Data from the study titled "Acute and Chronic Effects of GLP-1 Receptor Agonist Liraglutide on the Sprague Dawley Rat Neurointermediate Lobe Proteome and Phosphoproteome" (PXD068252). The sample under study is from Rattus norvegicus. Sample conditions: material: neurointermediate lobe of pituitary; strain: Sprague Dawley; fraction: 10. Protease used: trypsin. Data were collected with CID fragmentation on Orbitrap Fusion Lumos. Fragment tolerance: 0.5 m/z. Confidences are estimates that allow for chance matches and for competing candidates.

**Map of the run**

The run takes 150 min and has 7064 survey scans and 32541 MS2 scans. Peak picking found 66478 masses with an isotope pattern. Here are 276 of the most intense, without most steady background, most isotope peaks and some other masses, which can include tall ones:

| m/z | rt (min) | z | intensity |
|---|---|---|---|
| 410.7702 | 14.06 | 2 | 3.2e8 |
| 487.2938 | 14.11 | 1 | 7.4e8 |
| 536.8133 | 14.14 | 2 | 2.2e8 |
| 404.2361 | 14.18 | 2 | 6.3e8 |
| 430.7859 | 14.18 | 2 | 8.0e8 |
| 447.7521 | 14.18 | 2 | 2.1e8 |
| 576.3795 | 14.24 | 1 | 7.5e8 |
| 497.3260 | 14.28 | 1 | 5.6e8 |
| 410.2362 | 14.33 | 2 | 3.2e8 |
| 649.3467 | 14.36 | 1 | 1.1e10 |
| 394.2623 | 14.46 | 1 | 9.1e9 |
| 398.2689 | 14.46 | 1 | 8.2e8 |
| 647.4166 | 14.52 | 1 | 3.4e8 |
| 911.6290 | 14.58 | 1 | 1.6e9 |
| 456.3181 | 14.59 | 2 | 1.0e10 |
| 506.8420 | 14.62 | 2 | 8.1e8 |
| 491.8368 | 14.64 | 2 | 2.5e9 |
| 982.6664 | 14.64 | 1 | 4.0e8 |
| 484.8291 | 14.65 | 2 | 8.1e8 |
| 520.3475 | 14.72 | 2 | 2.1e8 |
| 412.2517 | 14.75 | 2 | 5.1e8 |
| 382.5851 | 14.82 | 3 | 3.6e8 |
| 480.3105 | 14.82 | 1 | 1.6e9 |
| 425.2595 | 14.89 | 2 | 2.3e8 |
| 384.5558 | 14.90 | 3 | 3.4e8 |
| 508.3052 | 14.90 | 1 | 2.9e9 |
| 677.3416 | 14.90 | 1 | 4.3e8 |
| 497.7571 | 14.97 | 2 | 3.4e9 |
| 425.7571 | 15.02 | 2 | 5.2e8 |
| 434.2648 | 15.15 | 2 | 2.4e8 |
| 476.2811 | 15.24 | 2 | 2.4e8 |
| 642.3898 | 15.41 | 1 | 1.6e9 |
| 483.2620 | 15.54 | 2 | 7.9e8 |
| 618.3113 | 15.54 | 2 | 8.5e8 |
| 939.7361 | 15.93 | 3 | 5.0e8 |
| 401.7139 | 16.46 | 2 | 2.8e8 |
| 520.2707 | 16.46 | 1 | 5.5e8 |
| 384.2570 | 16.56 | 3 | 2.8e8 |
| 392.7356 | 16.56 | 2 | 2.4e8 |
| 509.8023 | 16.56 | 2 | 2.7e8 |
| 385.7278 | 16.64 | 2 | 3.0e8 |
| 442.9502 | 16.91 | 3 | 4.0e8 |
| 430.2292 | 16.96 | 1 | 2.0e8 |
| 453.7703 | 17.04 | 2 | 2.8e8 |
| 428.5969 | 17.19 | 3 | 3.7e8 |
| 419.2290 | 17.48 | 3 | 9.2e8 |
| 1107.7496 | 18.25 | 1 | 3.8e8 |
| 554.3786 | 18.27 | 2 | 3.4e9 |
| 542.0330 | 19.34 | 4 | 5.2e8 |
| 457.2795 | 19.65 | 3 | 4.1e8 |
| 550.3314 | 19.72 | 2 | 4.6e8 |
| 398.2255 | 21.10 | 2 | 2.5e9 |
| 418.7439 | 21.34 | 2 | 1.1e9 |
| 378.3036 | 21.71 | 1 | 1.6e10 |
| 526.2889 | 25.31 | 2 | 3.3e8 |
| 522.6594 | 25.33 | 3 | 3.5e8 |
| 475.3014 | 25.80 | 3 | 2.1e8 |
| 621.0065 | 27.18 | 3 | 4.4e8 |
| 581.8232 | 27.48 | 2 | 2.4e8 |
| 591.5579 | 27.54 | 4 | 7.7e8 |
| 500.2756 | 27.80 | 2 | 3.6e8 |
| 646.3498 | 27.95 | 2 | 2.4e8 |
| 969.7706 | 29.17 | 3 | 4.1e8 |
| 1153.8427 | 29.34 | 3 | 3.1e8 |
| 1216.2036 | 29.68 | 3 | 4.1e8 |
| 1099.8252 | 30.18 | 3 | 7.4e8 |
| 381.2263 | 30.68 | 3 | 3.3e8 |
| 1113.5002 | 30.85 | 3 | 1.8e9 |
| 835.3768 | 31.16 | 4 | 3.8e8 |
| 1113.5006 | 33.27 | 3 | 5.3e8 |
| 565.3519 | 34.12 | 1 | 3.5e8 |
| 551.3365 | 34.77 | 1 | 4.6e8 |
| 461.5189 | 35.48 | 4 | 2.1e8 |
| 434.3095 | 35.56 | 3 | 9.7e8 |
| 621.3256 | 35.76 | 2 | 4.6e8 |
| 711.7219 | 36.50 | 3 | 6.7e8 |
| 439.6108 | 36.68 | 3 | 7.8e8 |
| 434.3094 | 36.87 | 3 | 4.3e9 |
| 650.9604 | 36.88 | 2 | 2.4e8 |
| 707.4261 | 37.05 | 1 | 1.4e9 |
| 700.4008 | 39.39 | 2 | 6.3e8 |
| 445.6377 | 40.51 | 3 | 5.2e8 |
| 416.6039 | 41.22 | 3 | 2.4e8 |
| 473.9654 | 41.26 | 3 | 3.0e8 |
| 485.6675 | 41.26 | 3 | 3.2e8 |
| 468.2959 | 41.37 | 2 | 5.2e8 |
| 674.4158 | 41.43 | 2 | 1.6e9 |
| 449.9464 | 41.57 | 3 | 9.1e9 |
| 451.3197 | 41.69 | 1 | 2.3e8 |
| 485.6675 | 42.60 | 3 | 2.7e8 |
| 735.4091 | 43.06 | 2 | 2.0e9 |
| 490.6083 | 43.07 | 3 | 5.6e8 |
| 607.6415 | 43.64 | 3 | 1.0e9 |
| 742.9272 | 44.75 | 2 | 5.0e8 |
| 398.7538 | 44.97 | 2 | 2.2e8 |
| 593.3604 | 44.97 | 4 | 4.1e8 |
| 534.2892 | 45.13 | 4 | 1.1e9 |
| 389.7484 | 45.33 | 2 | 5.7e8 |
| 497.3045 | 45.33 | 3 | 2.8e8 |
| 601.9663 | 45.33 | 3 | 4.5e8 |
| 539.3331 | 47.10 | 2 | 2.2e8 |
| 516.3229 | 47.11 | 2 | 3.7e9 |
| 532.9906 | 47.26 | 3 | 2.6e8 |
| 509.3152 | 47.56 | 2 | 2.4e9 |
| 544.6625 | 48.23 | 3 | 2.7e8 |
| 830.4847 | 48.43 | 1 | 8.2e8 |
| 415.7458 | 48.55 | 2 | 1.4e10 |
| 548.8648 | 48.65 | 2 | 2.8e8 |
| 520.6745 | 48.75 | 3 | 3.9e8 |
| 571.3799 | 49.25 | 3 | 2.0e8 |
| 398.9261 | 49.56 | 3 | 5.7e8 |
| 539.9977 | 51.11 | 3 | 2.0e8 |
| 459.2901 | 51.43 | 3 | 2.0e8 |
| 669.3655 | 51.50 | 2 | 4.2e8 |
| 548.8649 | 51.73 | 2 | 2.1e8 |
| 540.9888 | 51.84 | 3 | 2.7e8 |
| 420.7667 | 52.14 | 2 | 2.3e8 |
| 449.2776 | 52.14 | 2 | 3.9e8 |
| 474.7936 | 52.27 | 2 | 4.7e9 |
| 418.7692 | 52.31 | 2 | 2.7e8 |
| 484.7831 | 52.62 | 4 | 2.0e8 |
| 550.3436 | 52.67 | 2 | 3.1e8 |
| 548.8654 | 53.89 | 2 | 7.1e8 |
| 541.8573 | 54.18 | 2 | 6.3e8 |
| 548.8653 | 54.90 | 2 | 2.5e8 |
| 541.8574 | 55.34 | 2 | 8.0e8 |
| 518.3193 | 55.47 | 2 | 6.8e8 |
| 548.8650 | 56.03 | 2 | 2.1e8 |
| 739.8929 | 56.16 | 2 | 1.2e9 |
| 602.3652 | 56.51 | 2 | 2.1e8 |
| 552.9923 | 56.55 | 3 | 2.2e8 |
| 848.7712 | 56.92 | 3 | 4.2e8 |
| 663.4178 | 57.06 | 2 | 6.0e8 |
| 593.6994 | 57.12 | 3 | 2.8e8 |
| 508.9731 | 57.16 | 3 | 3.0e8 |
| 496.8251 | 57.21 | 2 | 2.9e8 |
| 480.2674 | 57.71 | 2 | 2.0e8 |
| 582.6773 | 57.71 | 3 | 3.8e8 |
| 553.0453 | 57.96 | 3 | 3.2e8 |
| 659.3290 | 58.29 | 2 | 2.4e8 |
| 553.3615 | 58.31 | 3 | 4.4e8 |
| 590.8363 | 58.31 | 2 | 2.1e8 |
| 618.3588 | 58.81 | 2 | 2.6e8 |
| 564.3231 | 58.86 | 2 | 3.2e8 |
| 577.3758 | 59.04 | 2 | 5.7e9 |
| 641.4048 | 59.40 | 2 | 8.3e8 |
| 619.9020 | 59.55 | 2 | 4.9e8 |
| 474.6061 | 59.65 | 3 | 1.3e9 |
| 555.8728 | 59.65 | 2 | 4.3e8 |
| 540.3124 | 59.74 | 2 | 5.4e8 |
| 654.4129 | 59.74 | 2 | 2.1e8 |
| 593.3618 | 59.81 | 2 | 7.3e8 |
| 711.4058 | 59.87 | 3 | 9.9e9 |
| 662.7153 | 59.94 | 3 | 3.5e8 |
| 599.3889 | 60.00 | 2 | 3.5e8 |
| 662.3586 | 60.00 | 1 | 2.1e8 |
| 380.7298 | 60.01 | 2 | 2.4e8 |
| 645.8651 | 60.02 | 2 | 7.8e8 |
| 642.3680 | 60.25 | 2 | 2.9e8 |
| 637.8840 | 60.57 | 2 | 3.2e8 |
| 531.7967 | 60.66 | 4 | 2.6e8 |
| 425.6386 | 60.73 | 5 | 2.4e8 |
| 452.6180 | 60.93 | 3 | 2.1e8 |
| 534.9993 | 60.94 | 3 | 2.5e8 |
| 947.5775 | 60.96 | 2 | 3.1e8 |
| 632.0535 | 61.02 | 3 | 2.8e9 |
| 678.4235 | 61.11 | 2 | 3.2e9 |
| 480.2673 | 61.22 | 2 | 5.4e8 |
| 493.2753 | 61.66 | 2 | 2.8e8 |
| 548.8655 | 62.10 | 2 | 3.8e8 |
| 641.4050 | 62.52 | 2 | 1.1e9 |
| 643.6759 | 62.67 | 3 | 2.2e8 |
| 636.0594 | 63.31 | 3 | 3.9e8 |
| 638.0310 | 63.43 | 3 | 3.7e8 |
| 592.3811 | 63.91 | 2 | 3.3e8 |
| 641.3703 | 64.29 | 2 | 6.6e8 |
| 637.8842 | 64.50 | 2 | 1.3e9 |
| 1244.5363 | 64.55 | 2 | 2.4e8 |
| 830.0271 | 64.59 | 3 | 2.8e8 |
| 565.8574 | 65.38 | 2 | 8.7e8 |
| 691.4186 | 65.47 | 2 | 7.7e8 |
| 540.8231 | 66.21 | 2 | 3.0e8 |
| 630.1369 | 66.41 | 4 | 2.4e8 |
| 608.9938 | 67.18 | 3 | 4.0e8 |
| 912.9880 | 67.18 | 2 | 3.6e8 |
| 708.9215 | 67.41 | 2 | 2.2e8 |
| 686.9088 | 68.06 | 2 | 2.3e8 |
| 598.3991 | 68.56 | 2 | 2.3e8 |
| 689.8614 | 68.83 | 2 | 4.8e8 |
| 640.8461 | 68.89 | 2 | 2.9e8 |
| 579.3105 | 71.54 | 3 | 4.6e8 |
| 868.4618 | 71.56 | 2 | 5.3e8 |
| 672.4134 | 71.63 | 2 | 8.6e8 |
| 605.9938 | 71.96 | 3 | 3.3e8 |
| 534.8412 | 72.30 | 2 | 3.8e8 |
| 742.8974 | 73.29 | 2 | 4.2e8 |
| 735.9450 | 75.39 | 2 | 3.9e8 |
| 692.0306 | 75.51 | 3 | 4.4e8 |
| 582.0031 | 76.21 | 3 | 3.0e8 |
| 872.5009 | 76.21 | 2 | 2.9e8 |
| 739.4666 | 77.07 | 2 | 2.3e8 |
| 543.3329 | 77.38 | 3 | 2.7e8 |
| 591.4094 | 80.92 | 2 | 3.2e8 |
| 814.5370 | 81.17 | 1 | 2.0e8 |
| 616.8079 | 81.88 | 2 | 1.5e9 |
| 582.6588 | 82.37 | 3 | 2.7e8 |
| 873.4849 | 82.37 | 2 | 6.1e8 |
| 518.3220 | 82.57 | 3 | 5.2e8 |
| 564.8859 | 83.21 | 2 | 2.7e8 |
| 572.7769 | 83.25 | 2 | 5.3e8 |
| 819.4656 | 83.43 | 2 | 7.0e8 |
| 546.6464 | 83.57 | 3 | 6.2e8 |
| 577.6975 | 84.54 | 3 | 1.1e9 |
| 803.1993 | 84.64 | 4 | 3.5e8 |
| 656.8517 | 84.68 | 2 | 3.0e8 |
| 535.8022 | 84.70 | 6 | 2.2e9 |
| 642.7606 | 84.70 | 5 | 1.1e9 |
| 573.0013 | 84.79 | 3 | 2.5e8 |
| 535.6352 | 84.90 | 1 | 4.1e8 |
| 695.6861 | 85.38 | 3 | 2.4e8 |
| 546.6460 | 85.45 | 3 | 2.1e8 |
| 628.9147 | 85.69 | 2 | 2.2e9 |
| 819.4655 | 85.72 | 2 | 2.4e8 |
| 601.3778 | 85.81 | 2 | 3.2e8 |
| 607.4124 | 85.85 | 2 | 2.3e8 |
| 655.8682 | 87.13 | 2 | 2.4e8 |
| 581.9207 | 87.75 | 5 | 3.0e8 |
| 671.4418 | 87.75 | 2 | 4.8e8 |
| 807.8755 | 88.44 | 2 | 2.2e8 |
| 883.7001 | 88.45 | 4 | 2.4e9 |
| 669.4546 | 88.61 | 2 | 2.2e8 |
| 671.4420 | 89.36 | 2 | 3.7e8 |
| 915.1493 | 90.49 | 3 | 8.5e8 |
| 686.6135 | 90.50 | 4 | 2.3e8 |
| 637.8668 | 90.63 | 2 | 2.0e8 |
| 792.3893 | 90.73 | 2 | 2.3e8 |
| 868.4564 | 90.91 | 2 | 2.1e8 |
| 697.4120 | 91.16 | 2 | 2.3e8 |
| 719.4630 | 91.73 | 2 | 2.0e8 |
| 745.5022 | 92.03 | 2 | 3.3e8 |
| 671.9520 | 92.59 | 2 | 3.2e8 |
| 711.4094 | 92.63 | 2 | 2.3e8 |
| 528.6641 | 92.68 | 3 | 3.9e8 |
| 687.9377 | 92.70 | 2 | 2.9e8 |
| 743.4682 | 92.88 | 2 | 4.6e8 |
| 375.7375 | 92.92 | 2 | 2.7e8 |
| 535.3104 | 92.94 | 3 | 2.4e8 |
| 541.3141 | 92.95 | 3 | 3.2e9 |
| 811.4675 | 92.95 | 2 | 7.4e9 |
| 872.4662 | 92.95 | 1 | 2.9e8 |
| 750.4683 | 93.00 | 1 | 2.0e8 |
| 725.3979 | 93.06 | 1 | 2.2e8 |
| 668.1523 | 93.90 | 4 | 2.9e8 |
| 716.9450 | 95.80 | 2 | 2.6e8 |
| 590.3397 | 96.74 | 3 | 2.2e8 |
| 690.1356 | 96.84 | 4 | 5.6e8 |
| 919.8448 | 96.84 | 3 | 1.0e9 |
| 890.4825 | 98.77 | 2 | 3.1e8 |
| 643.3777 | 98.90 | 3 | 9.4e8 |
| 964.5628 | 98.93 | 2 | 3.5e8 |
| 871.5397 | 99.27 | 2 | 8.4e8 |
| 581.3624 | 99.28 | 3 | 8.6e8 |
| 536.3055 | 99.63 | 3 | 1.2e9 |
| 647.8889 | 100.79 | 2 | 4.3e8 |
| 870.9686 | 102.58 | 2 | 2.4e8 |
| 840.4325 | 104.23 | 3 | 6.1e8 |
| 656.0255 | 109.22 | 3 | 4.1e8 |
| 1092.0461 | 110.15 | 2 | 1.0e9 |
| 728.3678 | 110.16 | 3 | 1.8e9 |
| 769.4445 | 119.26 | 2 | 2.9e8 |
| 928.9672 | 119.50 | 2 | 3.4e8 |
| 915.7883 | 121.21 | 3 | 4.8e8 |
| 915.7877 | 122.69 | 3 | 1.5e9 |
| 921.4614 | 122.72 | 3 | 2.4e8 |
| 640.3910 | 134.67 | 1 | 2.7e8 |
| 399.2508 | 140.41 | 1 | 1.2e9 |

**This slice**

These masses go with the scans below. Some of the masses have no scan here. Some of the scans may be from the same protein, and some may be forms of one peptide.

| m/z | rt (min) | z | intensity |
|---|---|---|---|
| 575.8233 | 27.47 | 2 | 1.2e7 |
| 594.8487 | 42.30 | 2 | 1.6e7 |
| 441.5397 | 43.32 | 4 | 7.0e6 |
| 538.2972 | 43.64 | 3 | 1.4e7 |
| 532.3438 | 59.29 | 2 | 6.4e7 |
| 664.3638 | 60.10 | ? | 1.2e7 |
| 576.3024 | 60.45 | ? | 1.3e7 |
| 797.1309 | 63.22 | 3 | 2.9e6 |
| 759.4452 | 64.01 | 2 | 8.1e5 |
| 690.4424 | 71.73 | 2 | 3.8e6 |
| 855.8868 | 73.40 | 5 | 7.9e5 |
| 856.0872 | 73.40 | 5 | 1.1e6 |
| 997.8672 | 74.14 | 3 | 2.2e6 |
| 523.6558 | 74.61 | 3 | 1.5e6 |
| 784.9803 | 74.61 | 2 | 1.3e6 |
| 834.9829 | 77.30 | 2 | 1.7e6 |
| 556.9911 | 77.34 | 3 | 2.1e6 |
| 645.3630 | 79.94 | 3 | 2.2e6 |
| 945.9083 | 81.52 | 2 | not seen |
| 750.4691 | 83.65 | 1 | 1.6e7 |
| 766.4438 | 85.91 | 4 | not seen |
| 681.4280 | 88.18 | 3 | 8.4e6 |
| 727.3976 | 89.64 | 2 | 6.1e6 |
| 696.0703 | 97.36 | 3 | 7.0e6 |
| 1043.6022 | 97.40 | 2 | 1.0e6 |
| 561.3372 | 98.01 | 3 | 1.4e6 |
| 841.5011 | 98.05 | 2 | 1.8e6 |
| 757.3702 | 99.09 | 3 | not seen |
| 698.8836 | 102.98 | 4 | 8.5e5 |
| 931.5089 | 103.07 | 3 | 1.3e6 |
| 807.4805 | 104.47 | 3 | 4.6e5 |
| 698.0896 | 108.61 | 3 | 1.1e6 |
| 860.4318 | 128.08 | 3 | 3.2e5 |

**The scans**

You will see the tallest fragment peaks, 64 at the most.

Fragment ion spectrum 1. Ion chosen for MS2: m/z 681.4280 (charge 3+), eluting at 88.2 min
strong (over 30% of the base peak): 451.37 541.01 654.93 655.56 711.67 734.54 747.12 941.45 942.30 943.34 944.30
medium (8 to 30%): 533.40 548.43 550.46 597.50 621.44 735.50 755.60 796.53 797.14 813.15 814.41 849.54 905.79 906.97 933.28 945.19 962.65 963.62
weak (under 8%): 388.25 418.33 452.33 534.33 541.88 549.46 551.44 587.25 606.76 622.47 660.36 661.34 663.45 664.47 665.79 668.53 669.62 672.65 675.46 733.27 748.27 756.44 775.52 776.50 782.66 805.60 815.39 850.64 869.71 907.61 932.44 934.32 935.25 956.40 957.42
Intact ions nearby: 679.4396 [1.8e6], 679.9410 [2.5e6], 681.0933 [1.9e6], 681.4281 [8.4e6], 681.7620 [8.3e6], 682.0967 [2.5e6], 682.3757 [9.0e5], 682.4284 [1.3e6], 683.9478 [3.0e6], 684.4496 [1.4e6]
Plausible peptides:
  (tmtpro)-LDK(tmtpro)DLDLAVK(tmtpro), probability 99%
Fragment matches: 418.33 -> b1+ | 451.37 -> y1+ | 452.33 -> y1+ 13C | 533.40 -> b2+ | 534.33 -> b2+ 13C | 541.01 -> b4++ | 550.46 -> y2+ | 551.44 -> y2+ 13C | 597.50 -> b5++ | 621.44 -> y3+ | 622.47 -> y3+ 13C | 654.93 -> b6++ | 711.67 -> b7++ | 734.54 -> y4+ | 735.50 -> y4+ 13C | 747.12 -> b8++ | 755.60 -> y8++ | 796.53 -> b9++ | 813.15 -> y9++ | 849.54 -> y5+ | 850.64 -> y5+ 13C | 962.65 -> y6+ | 963.62 -> y6+ 13C

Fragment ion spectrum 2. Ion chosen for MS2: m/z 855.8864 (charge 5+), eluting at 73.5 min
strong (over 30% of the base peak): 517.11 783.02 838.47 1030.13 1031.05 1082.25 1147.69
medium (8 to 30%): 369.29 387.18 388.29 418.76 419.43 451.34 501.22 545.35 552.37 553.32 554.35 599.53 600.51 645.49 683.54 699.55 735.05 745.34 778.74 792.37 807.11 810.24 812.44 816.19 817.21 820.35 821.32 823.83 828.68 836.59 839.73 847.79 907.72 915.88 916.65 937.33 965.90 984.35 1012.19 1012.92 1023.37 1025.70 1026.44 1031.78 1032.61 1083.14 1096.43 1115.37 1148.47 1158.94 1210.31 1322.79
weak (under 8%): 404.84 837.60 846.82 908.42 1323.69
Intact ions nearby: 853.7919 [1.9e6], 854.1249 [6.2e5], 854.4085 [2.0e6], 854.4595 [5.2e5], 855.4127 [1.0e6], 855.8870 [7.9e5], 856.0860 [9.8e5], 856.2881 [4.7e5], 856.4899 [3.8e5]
Plausible peptides:
  (tmtpro)-K(tmtpro)VPVPAK(tmtpro)PETSPSDVC(cam)DSAAEGEQK(tmtpro)K(tmtpro), probability 99%
Fragment matches: 369.29 -> b1++ | 418.76 -> b2++ | 451.34 -> y1+ | 517.11 -> b4++ | 599.53 -> y5++ | 699.55 -> y7++ | 735.05 -> y8++ | 778.74 -> y9++ | 783.02 -> b14+++ | 817.21 -> b7++ | 836.59 -> b2+ | 1023.37 -> y13++ | 1082.25 -> y22+++ | 1115.37 -> y15++ or y23+++ | 1147.69 -> y24+++ | 1158.94 -> y16++

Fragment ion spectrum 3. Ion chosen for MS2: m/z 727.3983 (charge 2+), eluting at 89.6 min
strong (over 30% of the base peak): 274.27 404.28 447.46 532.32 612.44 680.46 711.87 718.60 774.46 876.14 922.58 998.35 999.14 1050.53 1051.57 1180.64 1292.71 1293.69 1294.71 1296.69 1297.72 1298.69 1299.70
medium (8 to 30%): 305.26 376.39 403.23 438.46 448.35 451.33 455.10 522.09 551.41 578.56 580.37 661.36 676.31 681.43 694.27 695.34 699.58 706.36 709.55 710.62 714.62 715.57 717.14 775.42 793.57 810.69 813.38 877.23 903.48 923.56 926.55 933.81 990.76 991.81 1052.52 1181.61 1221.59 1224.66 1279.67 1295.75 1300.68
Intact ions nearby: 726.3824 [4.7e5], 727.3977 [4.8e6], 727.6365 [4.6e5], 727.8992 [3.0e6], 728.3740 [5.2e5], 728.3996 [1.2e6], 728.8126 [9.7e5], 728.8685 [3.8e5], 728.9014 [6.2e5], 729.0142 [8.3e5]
Plausible peptides:
  (tmtpro)-VFELEEEVR, probability 99%
Fragment matches: 274.27 -> y2+ | 376.39 -> a1+ | 403.23 -> y3+ | 404.28 -> b1+ | 532.32 -> y4+ | 551.41 -> b2+ | 661.36 -> y5+ | 680.46 -> b3+ | 681.43 -> b3+ 13C | 718.60 -> precursor-H2O++ | 774.46 -> y6+ | 775.42 -> y6+ 13C | 793.57 -> b4+ | 903.48 -> y7+ | 922.58 -> b5+ | 923.56 -> b5+ 13C | 1050.53 -> y8+ | 1180.64 -> b7+ | 1181.61 -> b7+ 13C | 1279.67 -> b8+

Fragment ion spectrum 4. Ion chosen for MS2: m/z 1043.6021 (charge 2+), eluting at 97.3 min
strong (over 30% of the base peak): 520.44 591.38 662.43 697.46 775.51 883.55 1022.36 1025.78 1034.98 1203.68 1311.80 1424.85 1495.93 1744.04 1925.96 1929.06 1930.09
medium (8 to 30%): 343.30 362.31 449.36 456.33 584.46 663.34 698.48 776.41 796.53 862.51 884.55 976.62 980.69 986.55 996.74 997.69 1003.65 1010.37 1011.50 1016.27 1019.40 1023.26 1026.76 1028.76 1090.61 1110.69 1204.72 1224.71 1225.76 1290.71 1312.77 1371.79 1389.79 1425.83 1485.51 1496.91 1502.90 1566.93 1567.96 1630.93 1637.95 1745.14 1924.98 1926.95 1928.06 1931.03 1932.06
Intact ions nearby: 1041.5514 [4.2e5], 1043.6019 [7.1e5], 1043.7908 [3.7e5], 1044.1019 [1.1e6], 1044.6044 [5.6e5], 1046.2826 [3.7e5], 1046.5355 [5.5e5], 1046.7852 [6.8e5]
Plausible peptides:
  (tmtpro)-GSAAALSNNLSVLQLPAR, probability 99%
Fragment matches: 343.30 -> y3+ | 362.31 -> b1+ | 449.36 -> b2+ | 456.33 -> y4+ | 520.44 -> b3+ | 584.46 -> y5+ | 591.38 -> b4+ | 662.43 -> b5+ | 663.34 -> b5+ 13C | 697.46 -> y6+ | 698.48 -> y6+ 13C | 775.51 -> b6+ | 776.41 -> b6+ 13C | 796.53 -> y7+ | 862.51 -> b7+ | 883.55 -> y8+ | 884.55 -> y8+ 13C | 976.62 -> b8+ | 996.74 -> y9+ | 997.69 -> y9+ 13C | 1034.98 -> precursor-H2O++ | 1090.61 -> b9+ | 1110.69 -> y10+ | 1203.68 -> b10+ | 1204.72 -> b10+ 13C | 1224.71 -> y11+ | 1225.76 -> y11+ 13C | 1290.71 -> b11+ | 1311.80 -> y12+ | 1312.77 -> y12+ 13C | 1371.79 -> b12-H2O+ | 1389.79 -> b12+ | 1424.85 -> y13+ | 1425.83 -> y13+ 13C | 1495.93 -> y14+ | 1496.91 -> y14+ 13C | 1502.90 -> b13+ | 1566.93 -> y15+ | 1567.96 -> y15+ 13C | 1630.93 -> b14+ | 1637.95 -> y16+ | 1744.04 -> b15+ | 1745.14 -> b15+ 13C

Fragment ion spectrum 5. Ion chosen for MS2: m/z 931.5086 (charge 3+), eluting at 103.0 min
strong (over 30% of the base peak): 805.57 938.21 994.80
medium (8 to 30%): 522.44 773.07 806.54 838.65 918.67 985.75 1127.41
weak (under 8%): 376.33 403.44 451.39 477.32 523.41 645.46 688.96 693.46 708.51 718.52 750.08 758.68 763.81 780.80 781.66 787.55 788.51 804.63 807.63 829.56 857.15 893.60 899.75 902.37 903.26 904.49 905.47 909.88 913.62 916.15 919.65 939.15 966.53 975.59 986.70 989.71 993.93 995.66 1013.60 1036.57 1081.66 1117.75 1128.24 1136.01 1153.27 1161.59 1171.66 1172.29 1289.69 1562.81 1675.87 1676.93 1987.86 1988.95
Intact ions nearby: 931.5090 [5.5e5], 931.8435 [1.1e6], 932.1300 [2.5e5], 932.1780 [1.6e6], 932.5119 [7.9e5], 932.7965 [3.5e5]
Plausible peptides:
  (tmtpro)-ATGPSGEAGEQSWIQALPSVAK(tmtpro), probability 99%
Fragment matches: 376.33 -> b1+ | 403.44 -> y5++ | 451.39 -> y1+ | 477.32 -> b2+ | 522.44 -> y2+ | 523.41 -> y2+ 13C | 645.46 -> b11++ | 688.96 -> b12++ | 708.51 -> y4+ | 718.52 -> b5+ | 773.07 -> b13-H2O++ | 787.55 -> y5-H2O+ | 805.57 -> y5+ | 806.54 -> y5+ 13C | 829.56 -> b14-H2O++ | 838.65 -> b14++ | 893.60 -> b15-H2O++ | 904.49 -> b7+ | 905.47 -> b7+ 13C | 918.67 -> y6+ | 919.65 -> y6+ 13C | 938.21 -> b16++ | 975.59 -> b8+ | 985.75 -> b17-H2O++ | 989.71 -> y7+ | 994.80 -> b17++ | 1081.66 -> y18++ | 1117.75 -> y8+ | 1127.41 -> b20-H2O++ | 1161.59 -> b10+ | 1171.66 -> b21++ | 1289.69 -> b11+ | 1562.81 -> b13+ | 1675.87 -> b14+ | 1676.93 -> b14+ 13C

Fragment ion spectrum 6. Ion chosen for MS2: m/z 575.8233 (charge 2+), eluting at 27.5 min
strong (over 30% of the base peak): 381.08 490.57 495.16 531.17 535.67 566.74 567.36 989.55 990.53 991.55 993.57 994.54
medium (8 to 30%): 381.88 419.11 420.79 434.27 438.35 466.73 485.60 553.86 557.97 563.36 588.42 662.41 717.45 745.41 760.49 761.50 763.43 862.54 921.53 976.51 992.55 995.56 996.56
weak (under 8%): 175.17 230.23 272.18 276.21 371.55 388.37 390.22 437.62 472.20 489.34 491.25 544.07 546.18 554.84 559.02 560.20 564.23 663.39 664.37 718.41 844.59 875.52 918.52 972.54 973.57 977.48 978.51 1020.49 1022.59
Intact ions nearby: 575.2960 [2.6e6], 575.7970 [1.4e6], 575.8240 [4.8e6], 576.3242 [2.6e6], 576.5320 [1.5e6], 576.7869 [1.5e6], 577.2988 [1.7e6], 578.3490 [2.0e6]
Plausible peptides:
  (tmtpro)-EEVTVNR, probability 99%
Fragment matches: 175.17 -> y1+ | 272.18 -> y2-NH3+ | 388.37 -> y3+ | 434.27 -> b1+ | 472.20 -> y4-NH3+ | 489.34 -> y4+ | 563.36 -> b2+ | 564.23 -> b2+ 13C | 566.74 -> precursor-H2O++ | 588.42 -> y5+ | 662.41 -> b3+ | 663.39 -> b3+ 13C | 717.45 -> y6+ | 718.41 -> y6+ 13C | 745.41 -> b4-H2O+ | 763.43 -> b4+ | 844.59 -> b5-H2O+ | 862.54 -> b5+ | 976.51 -> b6+ | 977.48 -> b6+ 13C

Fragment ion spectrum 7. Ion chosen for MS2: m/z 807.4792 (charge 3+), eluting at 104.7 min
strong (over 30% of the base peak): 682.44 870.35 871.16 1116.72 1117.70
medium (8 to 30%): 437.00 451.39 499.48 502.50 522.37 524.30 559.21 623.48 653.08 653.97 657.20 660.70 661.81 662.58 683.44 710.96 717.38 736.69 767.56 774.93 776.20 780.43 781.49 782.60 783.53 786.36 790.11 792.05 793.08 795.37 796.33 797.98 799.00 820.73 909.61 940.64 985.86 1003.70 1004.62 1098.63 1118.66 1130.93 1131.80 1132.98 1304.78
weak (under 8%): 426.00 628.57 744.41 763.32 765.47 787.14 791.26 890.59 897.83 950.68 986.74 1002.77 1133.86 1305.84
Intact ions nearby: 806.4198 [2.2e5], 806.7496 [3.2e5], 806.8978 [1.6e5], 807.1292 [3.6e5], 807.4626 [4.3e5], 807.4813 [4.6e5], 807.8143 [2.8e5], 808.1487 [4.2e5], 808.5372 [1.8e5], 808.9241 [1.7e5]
Plausible peptides:
  (tmtpro)-LLQSSGLLPVAQQVC(cam)AK(tmtpro), probability 99%
Fragment matches: 451.39 -> y1+ | 522.37 -> y2+ | 559.21 -> b8++ | 653.08 -> y9++ | 657.20 -> b10++ | 682.44 -> y3+ | 683.44 -> y3+ 13C | 781.49 -> y4+ | 782.60 -> y4+ 13C | 820.73 -> b13++ | 870.35 -> b14++ | 890.59 -> b6+ | 909.61 -> y5+ | 985.86 -> b16++ | 1003.70 -> b7+ | 1004.62 -> b7+ 13C | 1116.72 -> b8+ | 1304.78 -> y9+ | 1305.84 -> y9+ 13C

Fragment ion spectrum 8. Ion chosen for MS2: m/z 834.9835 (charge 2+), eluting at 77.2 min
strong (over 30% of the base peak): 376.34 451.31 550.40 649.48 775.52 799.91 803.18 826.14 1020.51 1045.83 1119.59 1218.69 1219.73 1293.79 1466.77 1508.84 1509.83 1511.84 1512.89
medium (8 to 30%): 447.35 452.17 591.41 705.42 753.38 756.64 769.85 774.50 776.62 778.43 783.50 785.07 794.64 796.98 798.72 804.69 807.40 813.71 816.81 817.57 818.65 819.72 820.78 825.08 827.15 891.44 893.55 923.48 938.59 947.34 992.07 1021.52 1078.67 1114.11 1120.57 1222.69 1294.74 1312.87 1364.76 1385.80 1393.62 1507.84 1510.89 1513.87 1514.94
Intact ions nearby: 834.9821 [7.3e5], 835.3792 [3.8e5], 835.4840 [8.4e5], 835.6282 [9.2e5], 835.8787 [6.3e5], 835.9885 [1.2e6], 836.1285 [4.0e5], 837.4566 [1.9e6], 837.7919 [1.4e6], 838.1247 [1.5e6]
Plausible peptides:
  (tmtpro)-AAGSGGWEVVK(tmtpro), probability 99%
Fragment matches: 376.34 -> b1+ | 447.35 -> b2+ | 451.31 -> y1+ | 452.17 -> y1+ 13C | 550.40 -> y2+ | 591.41 -> b4+ | 649.48 -> y3+ | 705.42 -> b6+ | 778.43 -> y4+ | 826.14 -> precursor-H2O++ | 891.44 -> b7+ | 1020.51 -> b8+ | 1078.67 -> y7+ | 1119.59 -> b9+ | 1120.57 -> b9+ 13C | 1218.69 -> b10+ | 1219.73 -> b10+ 13C | 1222.69 -> y9+ | 1293.79 -> y10+ | 1294.74 -> y10+ 13C

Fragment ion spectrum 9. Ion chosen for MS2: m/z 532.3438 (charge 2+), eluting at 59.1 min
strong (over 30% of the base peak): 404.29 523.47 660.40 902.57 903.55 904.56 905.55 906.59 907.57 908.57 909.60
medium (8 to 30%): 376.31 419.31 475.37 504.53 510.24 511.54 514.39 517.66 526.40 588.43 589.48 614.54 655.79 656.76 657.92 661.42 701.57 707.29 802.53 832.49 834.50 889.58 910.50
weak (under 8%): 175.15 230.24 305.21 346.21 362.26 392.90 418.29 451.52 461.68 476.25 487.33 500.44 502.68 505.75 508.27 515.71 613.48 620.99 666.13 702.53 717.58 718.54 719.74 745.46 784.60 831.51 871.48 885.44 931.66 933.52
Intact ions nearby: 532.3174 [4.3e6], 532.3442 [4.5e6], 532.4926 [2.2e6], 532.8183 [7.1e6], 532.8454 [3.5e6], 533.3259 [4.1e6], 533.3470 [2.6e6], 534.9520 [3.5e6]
Plausible peptides:
  (tmtpro)-GLILTSR, probability 80%
  anything else, probability 20%
Fragment matches: 175.15 -> y1+ | 346.21 -> y3-NH3+ | 362.26 -> b1+ | 475.37 -> b2+ | 523.47 -> precursor-H2O++ | 588.43 -> b3+ | 701.57 -> b4+ | 784.60 -> b5-H2O+ | 802.53 -> b5+ | 871.48 -> b6-H2O+ | 889.58 -> b6+

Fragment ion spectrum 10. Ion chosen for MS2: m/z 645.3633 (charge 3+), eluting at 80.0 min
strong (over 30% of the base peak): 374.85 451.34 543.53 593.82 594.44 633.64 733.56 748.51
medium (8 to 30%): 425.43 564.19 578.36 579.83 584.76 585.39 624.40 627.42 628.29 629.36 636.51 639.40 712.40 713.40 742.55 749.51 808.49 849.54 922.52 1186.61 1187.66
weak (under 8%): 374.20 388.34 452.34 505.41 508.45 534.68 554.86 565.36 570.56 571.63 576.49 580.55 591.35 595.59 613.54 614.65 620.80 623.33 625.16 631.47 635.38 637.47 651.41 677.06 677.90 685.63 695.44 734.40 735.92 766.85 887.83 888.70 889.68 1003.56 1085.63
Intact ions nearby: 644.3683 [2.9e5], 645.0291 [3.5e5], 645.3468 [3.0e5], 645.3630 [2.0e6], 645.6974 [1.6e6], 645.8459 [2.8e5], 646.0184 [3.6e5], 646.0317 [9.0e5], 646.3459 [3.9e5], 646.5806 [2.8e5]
Plausible peptides:
  (tmtpro)-DSSTINYTPSLK(tmtpro), probability 99%
Fragment matches: 374.85 -> y4++ | 425.43 -> y5++ | 451.34 -> y1+ | 452.34 -> y1+ 13C | 543.53 -> b7++ | 564.19 -> y7++ | 584.76 -> b8-H2O++ | 593.82 -> b8++ | 633.64 -> b9-H2O++ | 639.40 -> precursor-H2O+++ | 651.41 -> y3+ | 695.44 -> b4+ | 733.56 -> b11-H2O++ | 742.55 -> b11++ | 748.51 -> y4+ | 749.51 -> y4+ 13C | 808.49 -> b5+ | 849.54 -> y5+ | 922.52 -> b6+ | 1085.63 -> b7+ | 1186.61 -> b8+ | 1187.66 -> b8+ 13C

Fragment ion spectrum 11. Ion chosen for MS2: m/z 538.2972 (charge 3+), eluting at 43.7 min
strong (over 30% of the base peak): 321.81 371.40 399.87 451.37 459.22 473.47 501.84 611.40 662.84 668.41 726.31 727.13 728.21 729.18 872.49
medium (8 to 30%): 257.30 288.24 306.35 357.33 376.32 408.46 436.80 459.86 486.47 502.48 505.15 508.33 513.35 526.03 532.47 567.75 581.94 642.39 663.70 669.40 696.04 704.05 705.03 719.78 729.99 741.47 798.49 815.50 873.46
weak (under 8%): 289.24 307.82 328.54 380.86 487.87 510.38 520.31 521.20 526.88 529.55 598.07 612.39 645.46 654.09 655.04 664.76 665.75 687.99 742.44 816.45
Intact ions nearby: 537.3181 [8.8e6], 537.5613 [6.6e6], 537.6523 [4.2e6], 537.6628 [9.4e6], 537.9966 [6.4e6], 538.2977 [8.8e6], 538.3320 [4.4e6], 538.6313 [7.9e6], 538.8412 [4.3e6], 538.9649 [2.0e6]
Plausible peptides:
  (tmtpro)-AHEVGFGC(cam)K(tmtpro), probability 99%
Fragment matches: 257.30 -> b2++ | 306.35 -> y2++ | 321.81 -> b3++ | 371.40 -> b4++ | 376.32 -> b1+ | 399.87 -> b5++ | 408.46 -> y4++ | 436.80 -> y5++ | 451.37 -> y1+ | 473.47 -> b6++ | 486.47 -> y6++ | 501.84 -> b7++ | 513.35 -> b2+ | 532.47 -> precursor-H2O+++ | 581.94 -> b8++ | 611.40 -> y2+ | 612.39 -> y2+ 13C | 642.39 -> b3+ | 668.41 -> y3+ | 669.40 -> y3+ 13C | 741.47 -> b4+ | 742.44 -> b4+ 13C | 798.49 -> b5+ | 815.50 -> y4+ | 816.45 -> y4+ 13C | 872.49 -> y5+ | 873.46 -> y5+ 13C

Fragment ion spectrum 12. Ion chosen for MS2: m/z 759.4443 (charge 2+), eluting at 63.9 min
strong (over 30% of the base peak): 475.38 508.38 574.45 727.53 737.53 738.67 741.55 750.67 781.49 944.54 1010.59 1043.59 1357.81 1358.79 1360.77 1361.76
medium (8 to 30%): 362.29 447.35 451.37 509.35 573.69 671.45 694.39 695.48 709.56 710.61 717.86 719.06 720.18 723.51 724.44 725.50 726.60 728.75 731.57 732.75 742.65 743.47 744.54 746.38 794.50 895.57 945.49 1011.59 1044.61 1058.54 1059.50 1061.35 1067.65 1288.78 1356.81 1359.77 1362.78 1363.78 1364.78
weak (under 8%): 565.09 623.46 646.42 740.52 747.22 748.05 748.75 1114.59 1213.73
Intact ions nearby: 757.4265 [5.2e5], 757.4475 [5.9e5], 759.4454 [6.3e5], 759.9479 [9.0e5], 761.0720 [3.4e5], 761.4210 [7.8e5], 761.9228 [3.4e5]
Plausible peptides:
  (tmtpro)-GIVYGTDGK(tmtpro), probability 99%
Fragment matches: 362.29 -> b1+ | 447.35 -> a2+ | 451.37 -> y1+ | 475.38 -> b2+ | 508.38 -> y2+ | 509.35 -> y2+ 13C | 574.45 -> b3+ | 623.46 -> y3+ | 724.44 -> y4+ | 725.50 -> y4+ 13C | 737.53 -> b4+ | 750.67 -> precursor-H2O++ | 781.49 -> y5+ | 794.50 -> b5+ | 895.57 -> b6+ | 944.54 -> y6+ | 945.49 -> y6+ 13C | 1010.59 -> b7+ | 1011.59 -> b7+ 13C | 1043.59 -> y7+ | 1044.61 -> y7+ 13C | 1067.65 -> b8+

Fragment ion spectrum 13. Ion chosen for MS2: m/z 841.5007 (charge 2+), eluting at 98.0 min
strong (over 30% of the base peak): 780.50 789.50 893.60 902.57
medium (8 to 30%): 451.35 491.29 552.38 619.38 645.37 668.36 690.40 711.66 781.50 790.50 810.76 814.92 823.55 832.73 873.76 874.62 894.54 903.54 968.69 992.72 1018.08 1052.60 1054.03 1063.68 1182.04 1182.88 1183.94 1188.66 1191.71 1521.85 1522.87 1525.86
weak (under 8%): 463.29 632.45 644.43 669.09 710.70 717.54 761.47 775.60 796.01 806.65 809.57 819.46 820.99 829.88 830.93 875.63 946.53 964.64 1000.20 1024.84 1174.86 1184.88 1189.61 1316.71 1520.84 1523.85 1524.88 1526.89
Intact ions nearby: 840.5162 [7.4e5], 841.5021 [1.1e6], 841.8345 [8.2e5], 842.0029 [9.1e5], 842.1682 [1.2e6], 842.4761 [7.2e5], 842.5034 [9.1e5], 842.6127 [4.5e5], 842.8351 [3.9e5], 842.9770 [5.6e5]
Plausible peptides:
  (tmtpro)-WQAVLPMTK(tmtpro), probability 99%
Fragment matches: 451.35 -> y1+ | 463.29 -> a1+ | 491.29 -> b1+ | 552.38 -> y2+ | 619.38 -> b2+ | 690.40 -> b3+ | 761.47 -> a4+ | 780.50 -> y4+ | 781.50 -> y4+ 13C | 789.50 -> b4+ | 790.50 -> b4+ 13C | 832.73 -> precursor-H2O++ | 874.62 -> a5+ | 893.60 -> y5+ | 894.54 -> y5+ 13C | 902.57 -> b5+ | 903.54 -> b5+ 13C | 992.72 -> y6+ | 1063.68 -> y7+ | 1174.86 -> y8-NH3+ | 1191.71 -> y8+

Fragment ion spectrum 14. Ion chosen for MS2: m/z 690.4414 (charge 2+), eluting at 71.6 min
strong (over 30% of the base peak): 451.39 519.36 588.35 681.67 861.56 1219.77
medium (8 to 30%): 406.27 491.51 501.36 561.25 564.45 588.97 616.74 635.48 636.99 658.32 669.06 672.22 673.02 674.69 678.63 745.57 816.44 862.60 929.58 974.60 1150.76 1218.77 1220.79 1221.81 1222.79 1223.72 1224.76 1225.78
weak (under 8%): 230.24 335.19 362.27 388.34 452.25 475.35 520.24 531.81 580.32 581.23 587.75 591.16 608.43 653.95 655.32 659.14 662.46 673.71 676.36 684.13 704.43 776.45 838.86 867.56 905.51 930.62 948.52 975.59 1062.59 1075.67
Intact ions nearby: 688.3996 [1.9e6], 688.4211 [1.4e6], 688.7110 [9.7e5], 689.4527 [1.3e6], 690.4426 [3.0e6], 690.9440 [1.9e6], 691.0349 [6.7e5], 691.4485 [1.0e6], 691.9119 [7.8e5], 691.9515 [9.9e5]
Plausible peptides:
  (tmtpro)-TIPEAIK(tmtpro), probability 99%
Fragment matches: 406.27 -> b1+ | 451.39 -> y1+ | 452.25 -> y1+ 13C | 491.51 -> a2+ | 501.36 -> b2-H2O+ | 519.36 -> b2+ | 520.24 -> b2+ 13C | 564.45 -> y2+ | 588.35 -> a3+ | 635.48 -> y3+ | 681.67 -> precursor-H2O++ | 745.57 -> b4+ | 816.44 -> b5+ | 861.56 -> y5+ | 862.60 -> y5+ 13C | 929.58 -> b6+ | 930.62 -> b6+ 13C | 974.60 -> y6+ | 975.59 -> y6+ 13C

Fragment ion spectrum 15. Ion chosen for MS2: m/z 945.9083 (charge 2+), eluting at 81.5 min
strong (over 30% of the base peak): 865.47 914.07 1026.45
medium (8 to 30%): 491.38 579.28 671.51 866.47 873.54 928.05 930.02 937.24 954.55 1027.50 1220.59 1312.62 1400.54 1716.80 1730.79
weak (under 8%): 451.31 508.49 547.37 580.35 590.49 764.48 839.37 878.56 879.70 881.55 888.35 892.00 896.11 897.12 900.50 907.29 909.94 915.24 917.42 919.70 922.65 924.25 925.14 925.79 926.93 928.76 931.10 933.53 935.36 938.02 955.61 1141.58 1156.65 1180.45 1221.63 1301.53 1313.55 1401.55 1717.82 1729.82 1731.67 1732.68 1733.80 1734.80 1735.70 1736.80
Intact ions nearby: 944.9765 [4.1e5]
Plausible peptides:
  (tmtpro)-WVC(cam)DGQFDC(cam)EDR, probability 99%
Fragment matches: 491.38 -> b1+ | 579.28 -> y4+ | 580.35 -> y4+ 13C | 590.49 -> b2+ | 865.47 -> b4+ | 866.47 -> b4+ 13C | 937.24 -> precursor-H2O++ | 1026.45 -> y8+ | 1027.50 -> y8+ 13C | 1141.58 -> y9+ | 1301.53 -> y10+ | 1312.62 -> b8+ | 1313.55 -> b8+ 13C | 1400.54 -> y11+ | 1401.55 -> y11+ 13C | 1716.80 -> b11+ | 1717.82 -> b11+ 13C

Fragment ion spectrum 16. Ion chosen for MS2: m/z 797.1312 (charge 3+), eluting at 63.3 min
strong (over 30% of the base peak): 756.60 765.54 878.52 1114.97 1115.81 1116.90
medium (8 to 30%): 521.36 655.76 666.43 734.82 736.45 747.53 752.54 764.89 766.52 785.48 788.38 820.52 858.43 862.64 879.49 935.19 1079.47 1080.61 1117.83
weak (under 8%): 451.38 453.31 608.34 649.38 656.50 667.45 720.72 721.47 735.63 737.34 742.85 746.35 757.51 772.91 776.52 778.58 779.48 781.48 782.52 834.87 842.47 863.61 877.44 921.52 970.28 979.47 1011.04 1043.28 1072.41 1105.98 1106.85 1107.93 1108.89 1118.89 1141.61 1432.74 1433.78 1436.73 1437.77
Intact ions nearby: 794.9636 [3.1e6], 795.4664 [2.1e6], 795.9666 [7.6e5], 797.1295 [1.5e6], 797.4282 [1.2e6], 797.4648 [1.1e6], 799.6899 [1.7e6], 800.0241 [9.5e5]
Plausible peptides:
  (tmtpro)-TDSLVTGTK(tmtpro)PDSQK(tmtpro), probability 99%
Fragment matches: 451.38 -> y1+ | 521.36 -> b2+ | 608.34 -> b3+ | 649.38 -> y3-NH3+ | 666.43 -> y3+ | 667.45 -> y3+ 13C | 721.47 -> b4+ | 734.82 -> y8++ | 747.53 -> b9-H2O++ | 756.60 -> b9++ | 776.52 -> y9-H2O++ | 781.48 -> y4+ | 785.48 -> y9++ | 820.52 -> b5+ | 862.64 -> b11++ | 878.52 -> y5+ | 879.49 -> y5+ 13C | 921.52 -> b6+ | 935.19 -> y12++ | 970.28 -> b13++ | 1079.47 -> b8+

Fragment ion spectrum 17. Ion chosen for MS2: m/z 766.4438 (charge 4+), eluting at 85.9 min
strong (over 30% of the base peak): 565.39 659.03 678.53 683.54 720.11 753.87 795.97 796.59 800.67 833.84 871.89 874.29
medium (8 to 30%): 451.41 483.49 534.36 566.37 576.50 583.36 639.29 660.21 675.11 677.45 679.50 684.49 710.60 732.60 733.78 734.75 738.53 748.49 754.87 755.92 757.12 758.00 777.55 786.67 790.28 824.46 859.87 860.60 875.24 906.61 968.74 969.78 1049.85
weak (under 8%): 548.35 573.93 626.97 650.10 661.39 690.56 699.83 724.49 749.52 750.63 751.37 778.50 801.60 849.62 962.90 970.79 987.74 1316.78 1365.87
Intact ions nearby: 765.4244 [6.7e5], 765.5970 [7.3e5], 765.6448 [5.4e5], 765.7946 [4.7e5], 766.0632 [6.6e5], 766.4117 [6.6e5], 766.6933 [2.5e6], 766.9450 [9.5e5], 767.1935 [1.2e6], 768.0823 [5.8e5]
Plausible peptides:
  (tmtpro)-K(tmtpro)LDGETIPHFPANQEVLNK(tmtpro), probability 99%
Fragment matches: 451.41 -> y1+ | 483.49 -> b3++ | 534.36 -> b9+++ or y11+++ | 548.35 -> y2-NH3+ | 565.39 -> y2+ | 566.37 -> y2+ 13C | 576.50 -> b5++ | 583.36 -> b10+++ | 626.97 -> b6++ | 639.29 -> b12+++ | 650.10 -> y9-H2O++ | 659.03 -> y9++ | 677.45 -> b13+++ | 678.53 -> y3+ | 679.50 -> y3+ 13C | 683.54 -> b7++ | 720.11 -> b14+++ | 738.53 -> y17+++ | 777.55 -> y4+ | 778.50 -> y4+ 13C | 795.97 -> b16+++ | 800.67 -> b9++ | 833.84 -> b17+++ | 849.62 -> y12++ | 871.89 -> b18+++ | 874.29 -> b10++ | 906.61 -> y5+ | 1049.85 -> y16++ | 1316.78 -> y9+ | 1365.87 -> b7+

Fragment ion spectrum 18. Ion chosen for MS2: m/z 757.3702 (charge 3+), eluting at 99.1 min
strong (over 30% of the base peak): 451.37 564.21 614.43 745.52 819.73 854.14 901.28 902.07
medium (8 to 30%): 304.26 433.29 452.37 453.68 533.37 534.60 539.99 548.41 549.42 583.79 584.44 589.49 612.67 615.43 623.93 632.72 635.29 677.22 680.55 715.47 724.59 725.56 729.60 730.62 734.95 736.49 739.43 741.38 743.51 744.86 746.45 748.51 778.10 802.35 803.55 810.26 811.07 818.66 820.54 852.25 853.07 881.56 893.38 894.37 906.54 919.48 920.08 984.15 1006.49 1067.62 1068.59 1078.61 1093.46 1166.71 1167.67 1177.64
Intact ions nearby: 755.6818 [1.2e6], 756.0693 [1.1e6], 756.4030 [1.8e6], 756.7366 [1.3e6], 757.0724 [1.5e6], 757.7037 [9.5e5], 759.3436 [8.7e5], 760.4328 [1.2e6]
Plausible peptides:
  (tmtpro)-NNPLYGDVSLEEAMEER, probability 99%
Fragment matches: 304.26 -> y2+ | 433.29 -> y3+ | 533.37 -> b2+ | 564.21 -> y4+ | 589.49 -> b8++ | 635.29 -> y5+ | 680.55 -> b10-H2O++ | 715.47 -> a4+ | 743.51 -> b4+ | 818.66 -> b12++ | 854.14 -> b13++ | 893.38 -> y7+ | 894.37 -> y7+ 13C | 906.54 -> b5+ | 919.48 -> b14++ | 984.15 -> b15++ | 1006.49 -> y8+ | 1078.61 -> b7+ | 1093.46 -> y9+ | 1177.64 -> b8+

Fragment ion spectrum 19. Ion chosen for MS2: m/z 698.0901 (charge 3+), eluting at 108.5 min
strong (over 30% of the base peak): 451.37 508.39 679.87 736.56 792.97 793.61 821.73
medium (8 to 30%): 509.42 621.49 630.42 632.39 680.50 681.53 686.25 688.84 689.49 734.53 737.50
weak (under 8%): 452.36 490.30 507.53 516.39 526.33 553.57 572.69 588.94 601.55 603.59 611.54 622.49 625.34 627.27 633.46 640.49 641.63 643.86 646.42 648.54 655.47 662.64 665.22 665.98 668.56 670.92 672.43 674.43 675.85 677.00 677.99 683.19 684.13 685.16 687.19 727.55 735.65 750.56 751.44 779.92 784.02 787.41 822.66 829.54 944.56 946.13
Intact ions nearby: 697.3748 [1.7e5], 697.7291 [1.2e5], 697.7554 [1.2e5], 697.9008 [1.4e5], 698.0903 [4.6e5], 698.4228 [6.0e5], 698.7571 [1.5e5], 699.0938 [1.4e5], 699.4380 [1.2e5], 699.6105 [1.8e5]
Plausible peptides:
  (tmtpro)-QSITPAEIDVIIGK(tmtpro), probability 85%
  anything else, probability 15%
Fragment matches: 451.37 -> y1+ | 452.36 -> y1+ 13C | 508.39 -> y2+ | 509.42 -> y2+ 13C | 621.49 -> y3+ | 622.49 -> y3+ 13C | 630.42 -> b9++ | 679.87 -> y10++ or b10++ | 734.53 -> y4+ or b4+ | 736.56 -> b11++ | 792.97 -> b12++ | 821.73 -> b13++

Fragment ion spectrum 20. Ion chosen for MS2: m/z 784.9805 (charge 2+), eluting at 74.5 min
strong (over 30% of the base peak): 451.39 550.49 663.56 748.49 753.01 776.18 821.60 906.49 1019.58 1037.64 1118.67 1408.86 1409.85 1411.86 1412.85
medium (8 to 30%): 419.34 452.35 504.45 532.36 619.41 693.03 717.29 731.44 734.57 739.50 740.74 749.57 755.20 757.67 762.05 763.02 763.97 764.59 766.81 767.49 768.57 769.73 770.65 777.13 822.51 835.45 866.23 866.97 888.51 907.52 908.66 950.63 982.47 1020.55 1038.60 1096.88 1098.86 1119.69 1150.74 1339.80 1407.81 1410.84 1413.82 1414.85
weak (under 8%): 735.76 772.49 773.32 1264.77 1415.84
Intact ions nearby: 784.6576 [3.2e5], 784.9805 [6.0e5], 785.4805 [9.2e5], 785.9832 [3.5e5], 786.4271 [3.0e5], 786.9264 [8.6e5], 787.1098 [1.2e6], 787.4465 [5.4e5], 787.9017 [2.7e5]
Plausible peptides:
  (tmtpro)-NLSESALVK(tmtpro), probability 99%
Fragment matches: 419.34 -> b1+ | 451.39 -> y1+ | 452.35 -> y1+ 13C | 504.45 -> a2+ | 532.36 -> b2+ | 550.49 -> y2+ | 619.41 -> b3+ | 663.56 -> y3+ | 731.44 -> b4-NH3+ | 734.57 -> y4+ | 735.76 -> y4+ 13C | 748.49 -> b4+ | 749.57 -> b4+ 13C | 776.18 -> precursor-H2O++ | 821.60 -> y5+ | 822.51 -> y5+ 13C | 835.45 -> b5+ | 888.51 -> b6-H2O+ | 906.49 -> b6+ | 907.52 -> b6+ 13C | 950.63 -> y6+ | 1019.58 -> b7+ | 1020.55 -> b7+ 13C | 1037.64 -> y7+ | 1038.60 -> y7+ 13C | 1118.67 -> b8+ | 1119.69 -> b8+ 13C | 1150.74 -> y8+

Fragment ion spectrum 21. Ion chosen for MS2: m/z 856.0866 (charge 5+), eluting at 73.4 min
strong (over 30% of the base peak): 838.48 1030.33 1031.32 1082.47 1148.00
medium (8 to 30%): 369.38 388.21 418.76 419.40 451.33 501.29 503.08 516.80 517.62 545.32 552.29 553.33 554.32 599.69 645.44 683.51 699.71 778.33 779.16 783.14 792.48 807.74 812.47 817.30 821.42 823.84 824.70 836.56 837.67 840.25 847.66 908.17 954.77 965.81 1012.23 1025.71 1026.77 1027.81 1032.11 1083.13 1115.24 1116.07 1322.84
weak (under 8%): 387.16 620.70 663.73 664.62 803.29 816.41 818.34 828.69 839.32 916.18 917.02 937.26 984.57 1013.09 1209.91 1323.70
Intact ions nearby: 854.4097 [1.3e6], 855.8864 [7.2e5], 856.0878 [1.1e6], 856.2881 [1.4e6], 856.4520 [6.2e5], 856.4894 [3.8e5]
Plausible peptides:
  (tmtpro)-K(tmtpro)VPVPAK(tmtpro)PETSPSDVC(cam)DSAAEGEQK(tmtpro)K(tmtpro) selected as M+1, probability 98%
Fragment matches: 369.38 -> b1++ | 418.76 -> b2++ | 451.33 -> y1+ | 516.80 -> b4++ | 699.71 -> y7++ | 783.14 -> b14+++ | 817.30 -> b7++ | 836.56 -> b2+ | 837.67 -> b2+ 13C | 916.18 -> y11++ | 965.81 -> y12++ | 1115.24 -> y15++ or y23+++ | 1116.07 -> b13++

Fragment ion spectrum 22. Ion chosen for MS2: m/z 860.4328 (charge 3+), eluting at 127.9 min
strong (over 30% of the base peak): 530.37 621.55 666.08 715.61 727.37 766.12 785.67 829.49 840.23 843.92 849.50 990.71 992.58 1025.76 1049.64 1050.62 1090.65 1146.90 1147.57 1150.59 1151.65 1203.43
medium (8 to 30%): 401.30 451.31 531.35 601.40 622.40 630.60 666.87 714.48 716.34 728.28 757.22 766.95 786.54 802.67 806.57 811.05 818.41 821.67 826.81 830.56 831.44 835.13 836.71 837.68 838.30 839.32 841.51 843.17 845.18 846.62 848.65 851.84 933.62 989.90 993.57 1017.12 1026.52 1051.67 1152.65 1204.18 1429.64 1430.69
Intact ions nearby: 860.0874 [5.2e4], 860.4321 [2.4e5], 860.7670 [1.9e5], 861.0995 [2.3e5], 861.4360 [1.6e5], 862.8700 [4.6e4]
Plausible peptides:
  (tmtpro)-FC(cam)DPGGSSFAVTGYDLAEILR, probability 99%
Fragment matches: 401.30 -> y3+ | 530.37 -> y4+ | 531.35 -> y4+ 13C | 601.40 -> y5+ | 666.08 -> b10++ | 714.48 -> y6+ | 715.61 -> b11++ | 727.37 -> b3+ | 766.12 -> b12++ | 785.67 -> b13-H2O++ | 821.67 -> y15++ | 829.49 -> y7+ | 830.56 -> y7+ 13C | 933.62 -> b15++ | 989.90 -> b16++ | 992.58 -> y8+ | 993.57 -> y8+ 13C | 1025.76 -> b17++ | 1049.64 -> y9+ | 1146.90 -> b19++ | 1150.59 -> y10+ | 1151.65 -> y10+ 13C | 1203.43 -> b20++ | 1429.64 -> b11+

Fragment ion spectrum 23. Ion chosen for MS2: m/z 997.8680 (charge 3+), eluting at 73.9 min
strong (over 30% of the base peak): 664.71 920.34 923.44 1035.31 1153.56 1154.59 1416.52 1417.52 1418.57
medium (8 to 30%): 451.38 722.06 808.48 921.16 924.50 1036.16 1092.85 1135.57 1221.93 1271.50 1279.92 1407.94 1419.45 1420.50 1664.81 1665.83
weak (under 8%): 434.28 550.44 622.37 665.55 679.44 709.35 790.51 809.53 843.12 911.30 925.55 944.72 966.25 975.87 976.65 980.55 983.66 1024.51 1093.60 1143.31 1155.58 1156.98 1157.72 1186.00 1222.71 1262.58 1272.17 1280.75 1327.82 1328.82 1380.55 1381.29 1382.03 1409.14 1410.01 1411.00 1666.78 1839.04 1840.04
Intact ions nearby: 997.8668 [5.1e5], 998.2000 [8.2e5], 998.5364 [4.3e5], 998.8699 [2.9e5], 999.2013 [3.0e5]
Plausible peptides:
  (tmtpro)-ETSSVDTEPGLEDSK(tmtpro)EEVK(tmtpro), probability 99%
Fragment matches: 434.28 -> b1+ | 451.38 -> y1+ | 550.44 -> y2+ | 622.37 -> b3+ | 664.71 -> y6++ | 679.44 -> y3+ | 709.35 -> b4+ | 722.06 -> y7++ | 808.48 -> y4+ or b5+ | 843.12 -> y9++ | 920.34 -> y11++ | 923.44 -> b6+ | 924.50 -> b6+ 13C | 1024.51 -> b7+ | 1035.31 -> y13++ | 1092.85 -> y14++ or b15++ | 1135.57 -> b8-H2O+ | 1153.56 -> b8+ | 1154.59 -> b8+ 13C | 1221.93 -> b17++ | 1271.50 -> b18++ or y18-NH3++ | 1279.92 -> y18++ | 1327.82 -> y6+ | 1328.82 -> y6+ 13C | 1664.81 -> b13+ | 1665.83 -> b13+ 13C | 1839.04 -> y11+

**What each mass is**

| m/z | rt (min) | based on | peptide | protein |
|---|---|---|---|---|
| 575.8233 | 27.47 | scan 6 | (tmtpro)-EEVTVNR | Hars2 |
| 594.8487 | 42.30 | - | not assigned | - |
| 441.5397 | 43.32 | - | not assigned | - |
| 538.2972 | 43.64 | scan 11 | (tmtpro)-AHEVGFGC(cam)K(tmtpro) | Park7 |
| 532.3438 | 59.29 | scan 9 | (tmtpro)-GLILTSR (uncertain) | Park7, if the peptide is right |
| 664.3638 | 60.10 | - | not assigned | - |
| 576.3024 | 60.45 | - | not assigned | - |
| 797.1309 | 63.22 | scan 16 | (tmtpro)-TDSLVTGTK(tmtpro)PDSQK(tmtpro) | Lrch2 |
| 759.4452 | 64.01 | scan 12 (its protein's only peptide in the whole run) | (tmtpro)-GIVYGTDGK(tmtpro) | Casp8 (rests on one peptide) |
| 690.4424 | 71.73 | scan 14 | (tmtpro)-TIPEAIK(tmtpro) | Lrch2 |
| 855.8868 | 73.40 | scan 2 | (tmtpro)-K(tmtpro)VPVPAK(tmtpro)PETSPSDVC(cam)DSAAEGEQK(tmtpro)K(tmtpro) | Ahi1 |
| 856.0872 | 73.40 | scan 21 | (tmtpro)-K(tmtpro)VPVPAK(tmtpro)PETSPSDVC(cam)DSAAEGEQK(tmtpro)K(tmtpro) selected as M+1 | Ahi1 |
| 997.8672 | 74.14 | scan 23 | (tmtpro)-ETSSVDTEPGLEDSK(tmtpro)EEVK(tmtpro) | Ahi1 |
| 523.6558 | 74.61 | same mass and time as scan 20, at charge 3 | (tmtpro)-NLSESALVK(tmtpro) | Park7 |
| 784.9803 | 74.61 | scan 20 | (tmtpro)-NLSESALVK(tmtpro) | Park7 |
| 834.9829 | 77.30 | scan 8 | (tmtpro)-AAGSGGWEVVK(tmtpro) | Tmem214 |
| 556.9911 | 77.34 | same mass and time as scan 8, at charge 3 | (tmtpro)-AAGSGGWEVVK(tmtpro) | Tmem214 |
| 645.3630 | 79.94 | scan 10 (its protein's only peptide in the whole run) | (tmtpro)-DSSTINYTPSLK(tmtpro) | Ig-like domain-containing protein (A0ABK0M4I6) (rests on one peptide) |
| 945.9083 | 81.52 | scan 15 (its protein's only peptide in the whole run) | (tmtpro)-WVC(cam)DGQFDC(cam)EDR | Lrp8 (rests on one peptide) |
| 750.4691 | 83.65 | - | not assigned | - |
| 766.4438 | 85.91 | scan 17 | (tmtpro)-K(tmtpro)LDGETIPHFPANQEVLNK(tmtpro) | Adss2 |
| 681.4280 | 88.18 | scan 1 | (tmtpro)-LDK(tmtpro)DLDLAVK(tmtpro) | Ttc38 |
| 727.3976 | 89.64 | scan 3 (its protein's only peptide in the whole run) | (tmtpro)-VFELEEEVR | Wdr18 (rests on one peptide) |
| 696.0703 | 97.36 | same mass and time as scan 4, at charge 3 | (tmtpro)-GSAAALSNNLSVLQLPAR | Wdr54 |
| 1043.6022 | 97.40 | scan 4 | (tmtpro)-GSAAALSNNLSVLQLPAR | Wdr54 |
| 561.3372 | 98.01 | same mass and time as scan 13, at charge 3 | (tmtpro)-WQAVLPMTK(tmtpro) | Ttc38 |
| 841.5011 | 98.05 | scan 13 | (tmtpro)-WQAVLPMTK(tmtpro) | Ttc38 |
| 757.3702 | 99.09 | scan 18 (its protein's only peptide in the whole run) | (tmtpro)-NNPLYGDVSLEEAMEER | Minar2 (rests on one peptide) |
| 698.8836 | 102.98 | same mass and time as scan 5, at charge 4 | (tmtpro)-ATGPSGEAGEQSWIQALPSVAK(tmtpro) | Dglucy |
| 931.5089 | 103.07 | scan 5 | (tmtpro)-ATGPSGEAGEQSWIQALPSVAK(tmtpro) | Dglucy |
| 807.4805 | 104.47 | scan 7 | (tmtpro)-LLQSSGLLPVAQQVC(cam)AK(tmtpro) | Tmem214 |
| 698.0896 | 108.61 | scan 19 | (tmtpro)-QSITPAEIDVIIGK(tmtpro) | Pfn2 |
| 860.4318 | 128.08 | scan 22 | (tmtpro)-FC(cam)DPGGSSFAVTGYDLAEILR | Wdr54 |

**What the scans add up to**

- Scans 1 and 13: 2 peptides of Tetratricopeptide repeat protein 38 (Ttc38, D4ACL2). These scans cover residues 128-137 and 356-364 of its 512 residues.
- Scans 2, 21 and 23: 2 peptides of Jouberin (Ahi1, Q6DTM3). These scans cover residues 95-120 and 419-437 of its 1047 residues.
- Scans 4 and 22: 2 peptides of WD repeat domain 54 (Wdr54, D3ZX63). These scans cover residues 12-29 and 310-330 of its 334 residues.
- Scans 7 and 8: 2 peptides of Transmembrane protein 214 (Tmem214, A1L1L2). These scans cover residues 5-15 and 513-529 of its 685 residues.
- Scans 11 and 20: 2 peptides of Parkinson disease protein 7 homolog (Park7, O88767). These scans cover residues 81-89 and 114-122 of its 189 residues. Scan 9 may belong here too.
- Scans 14 and 16: 2 peptides of Leucine rich repeats and calponin homology domain containing 2 (Lrch2, A0ABK0LZI9). These scans cover residues 156-162 and 394-407 of its 798 residues.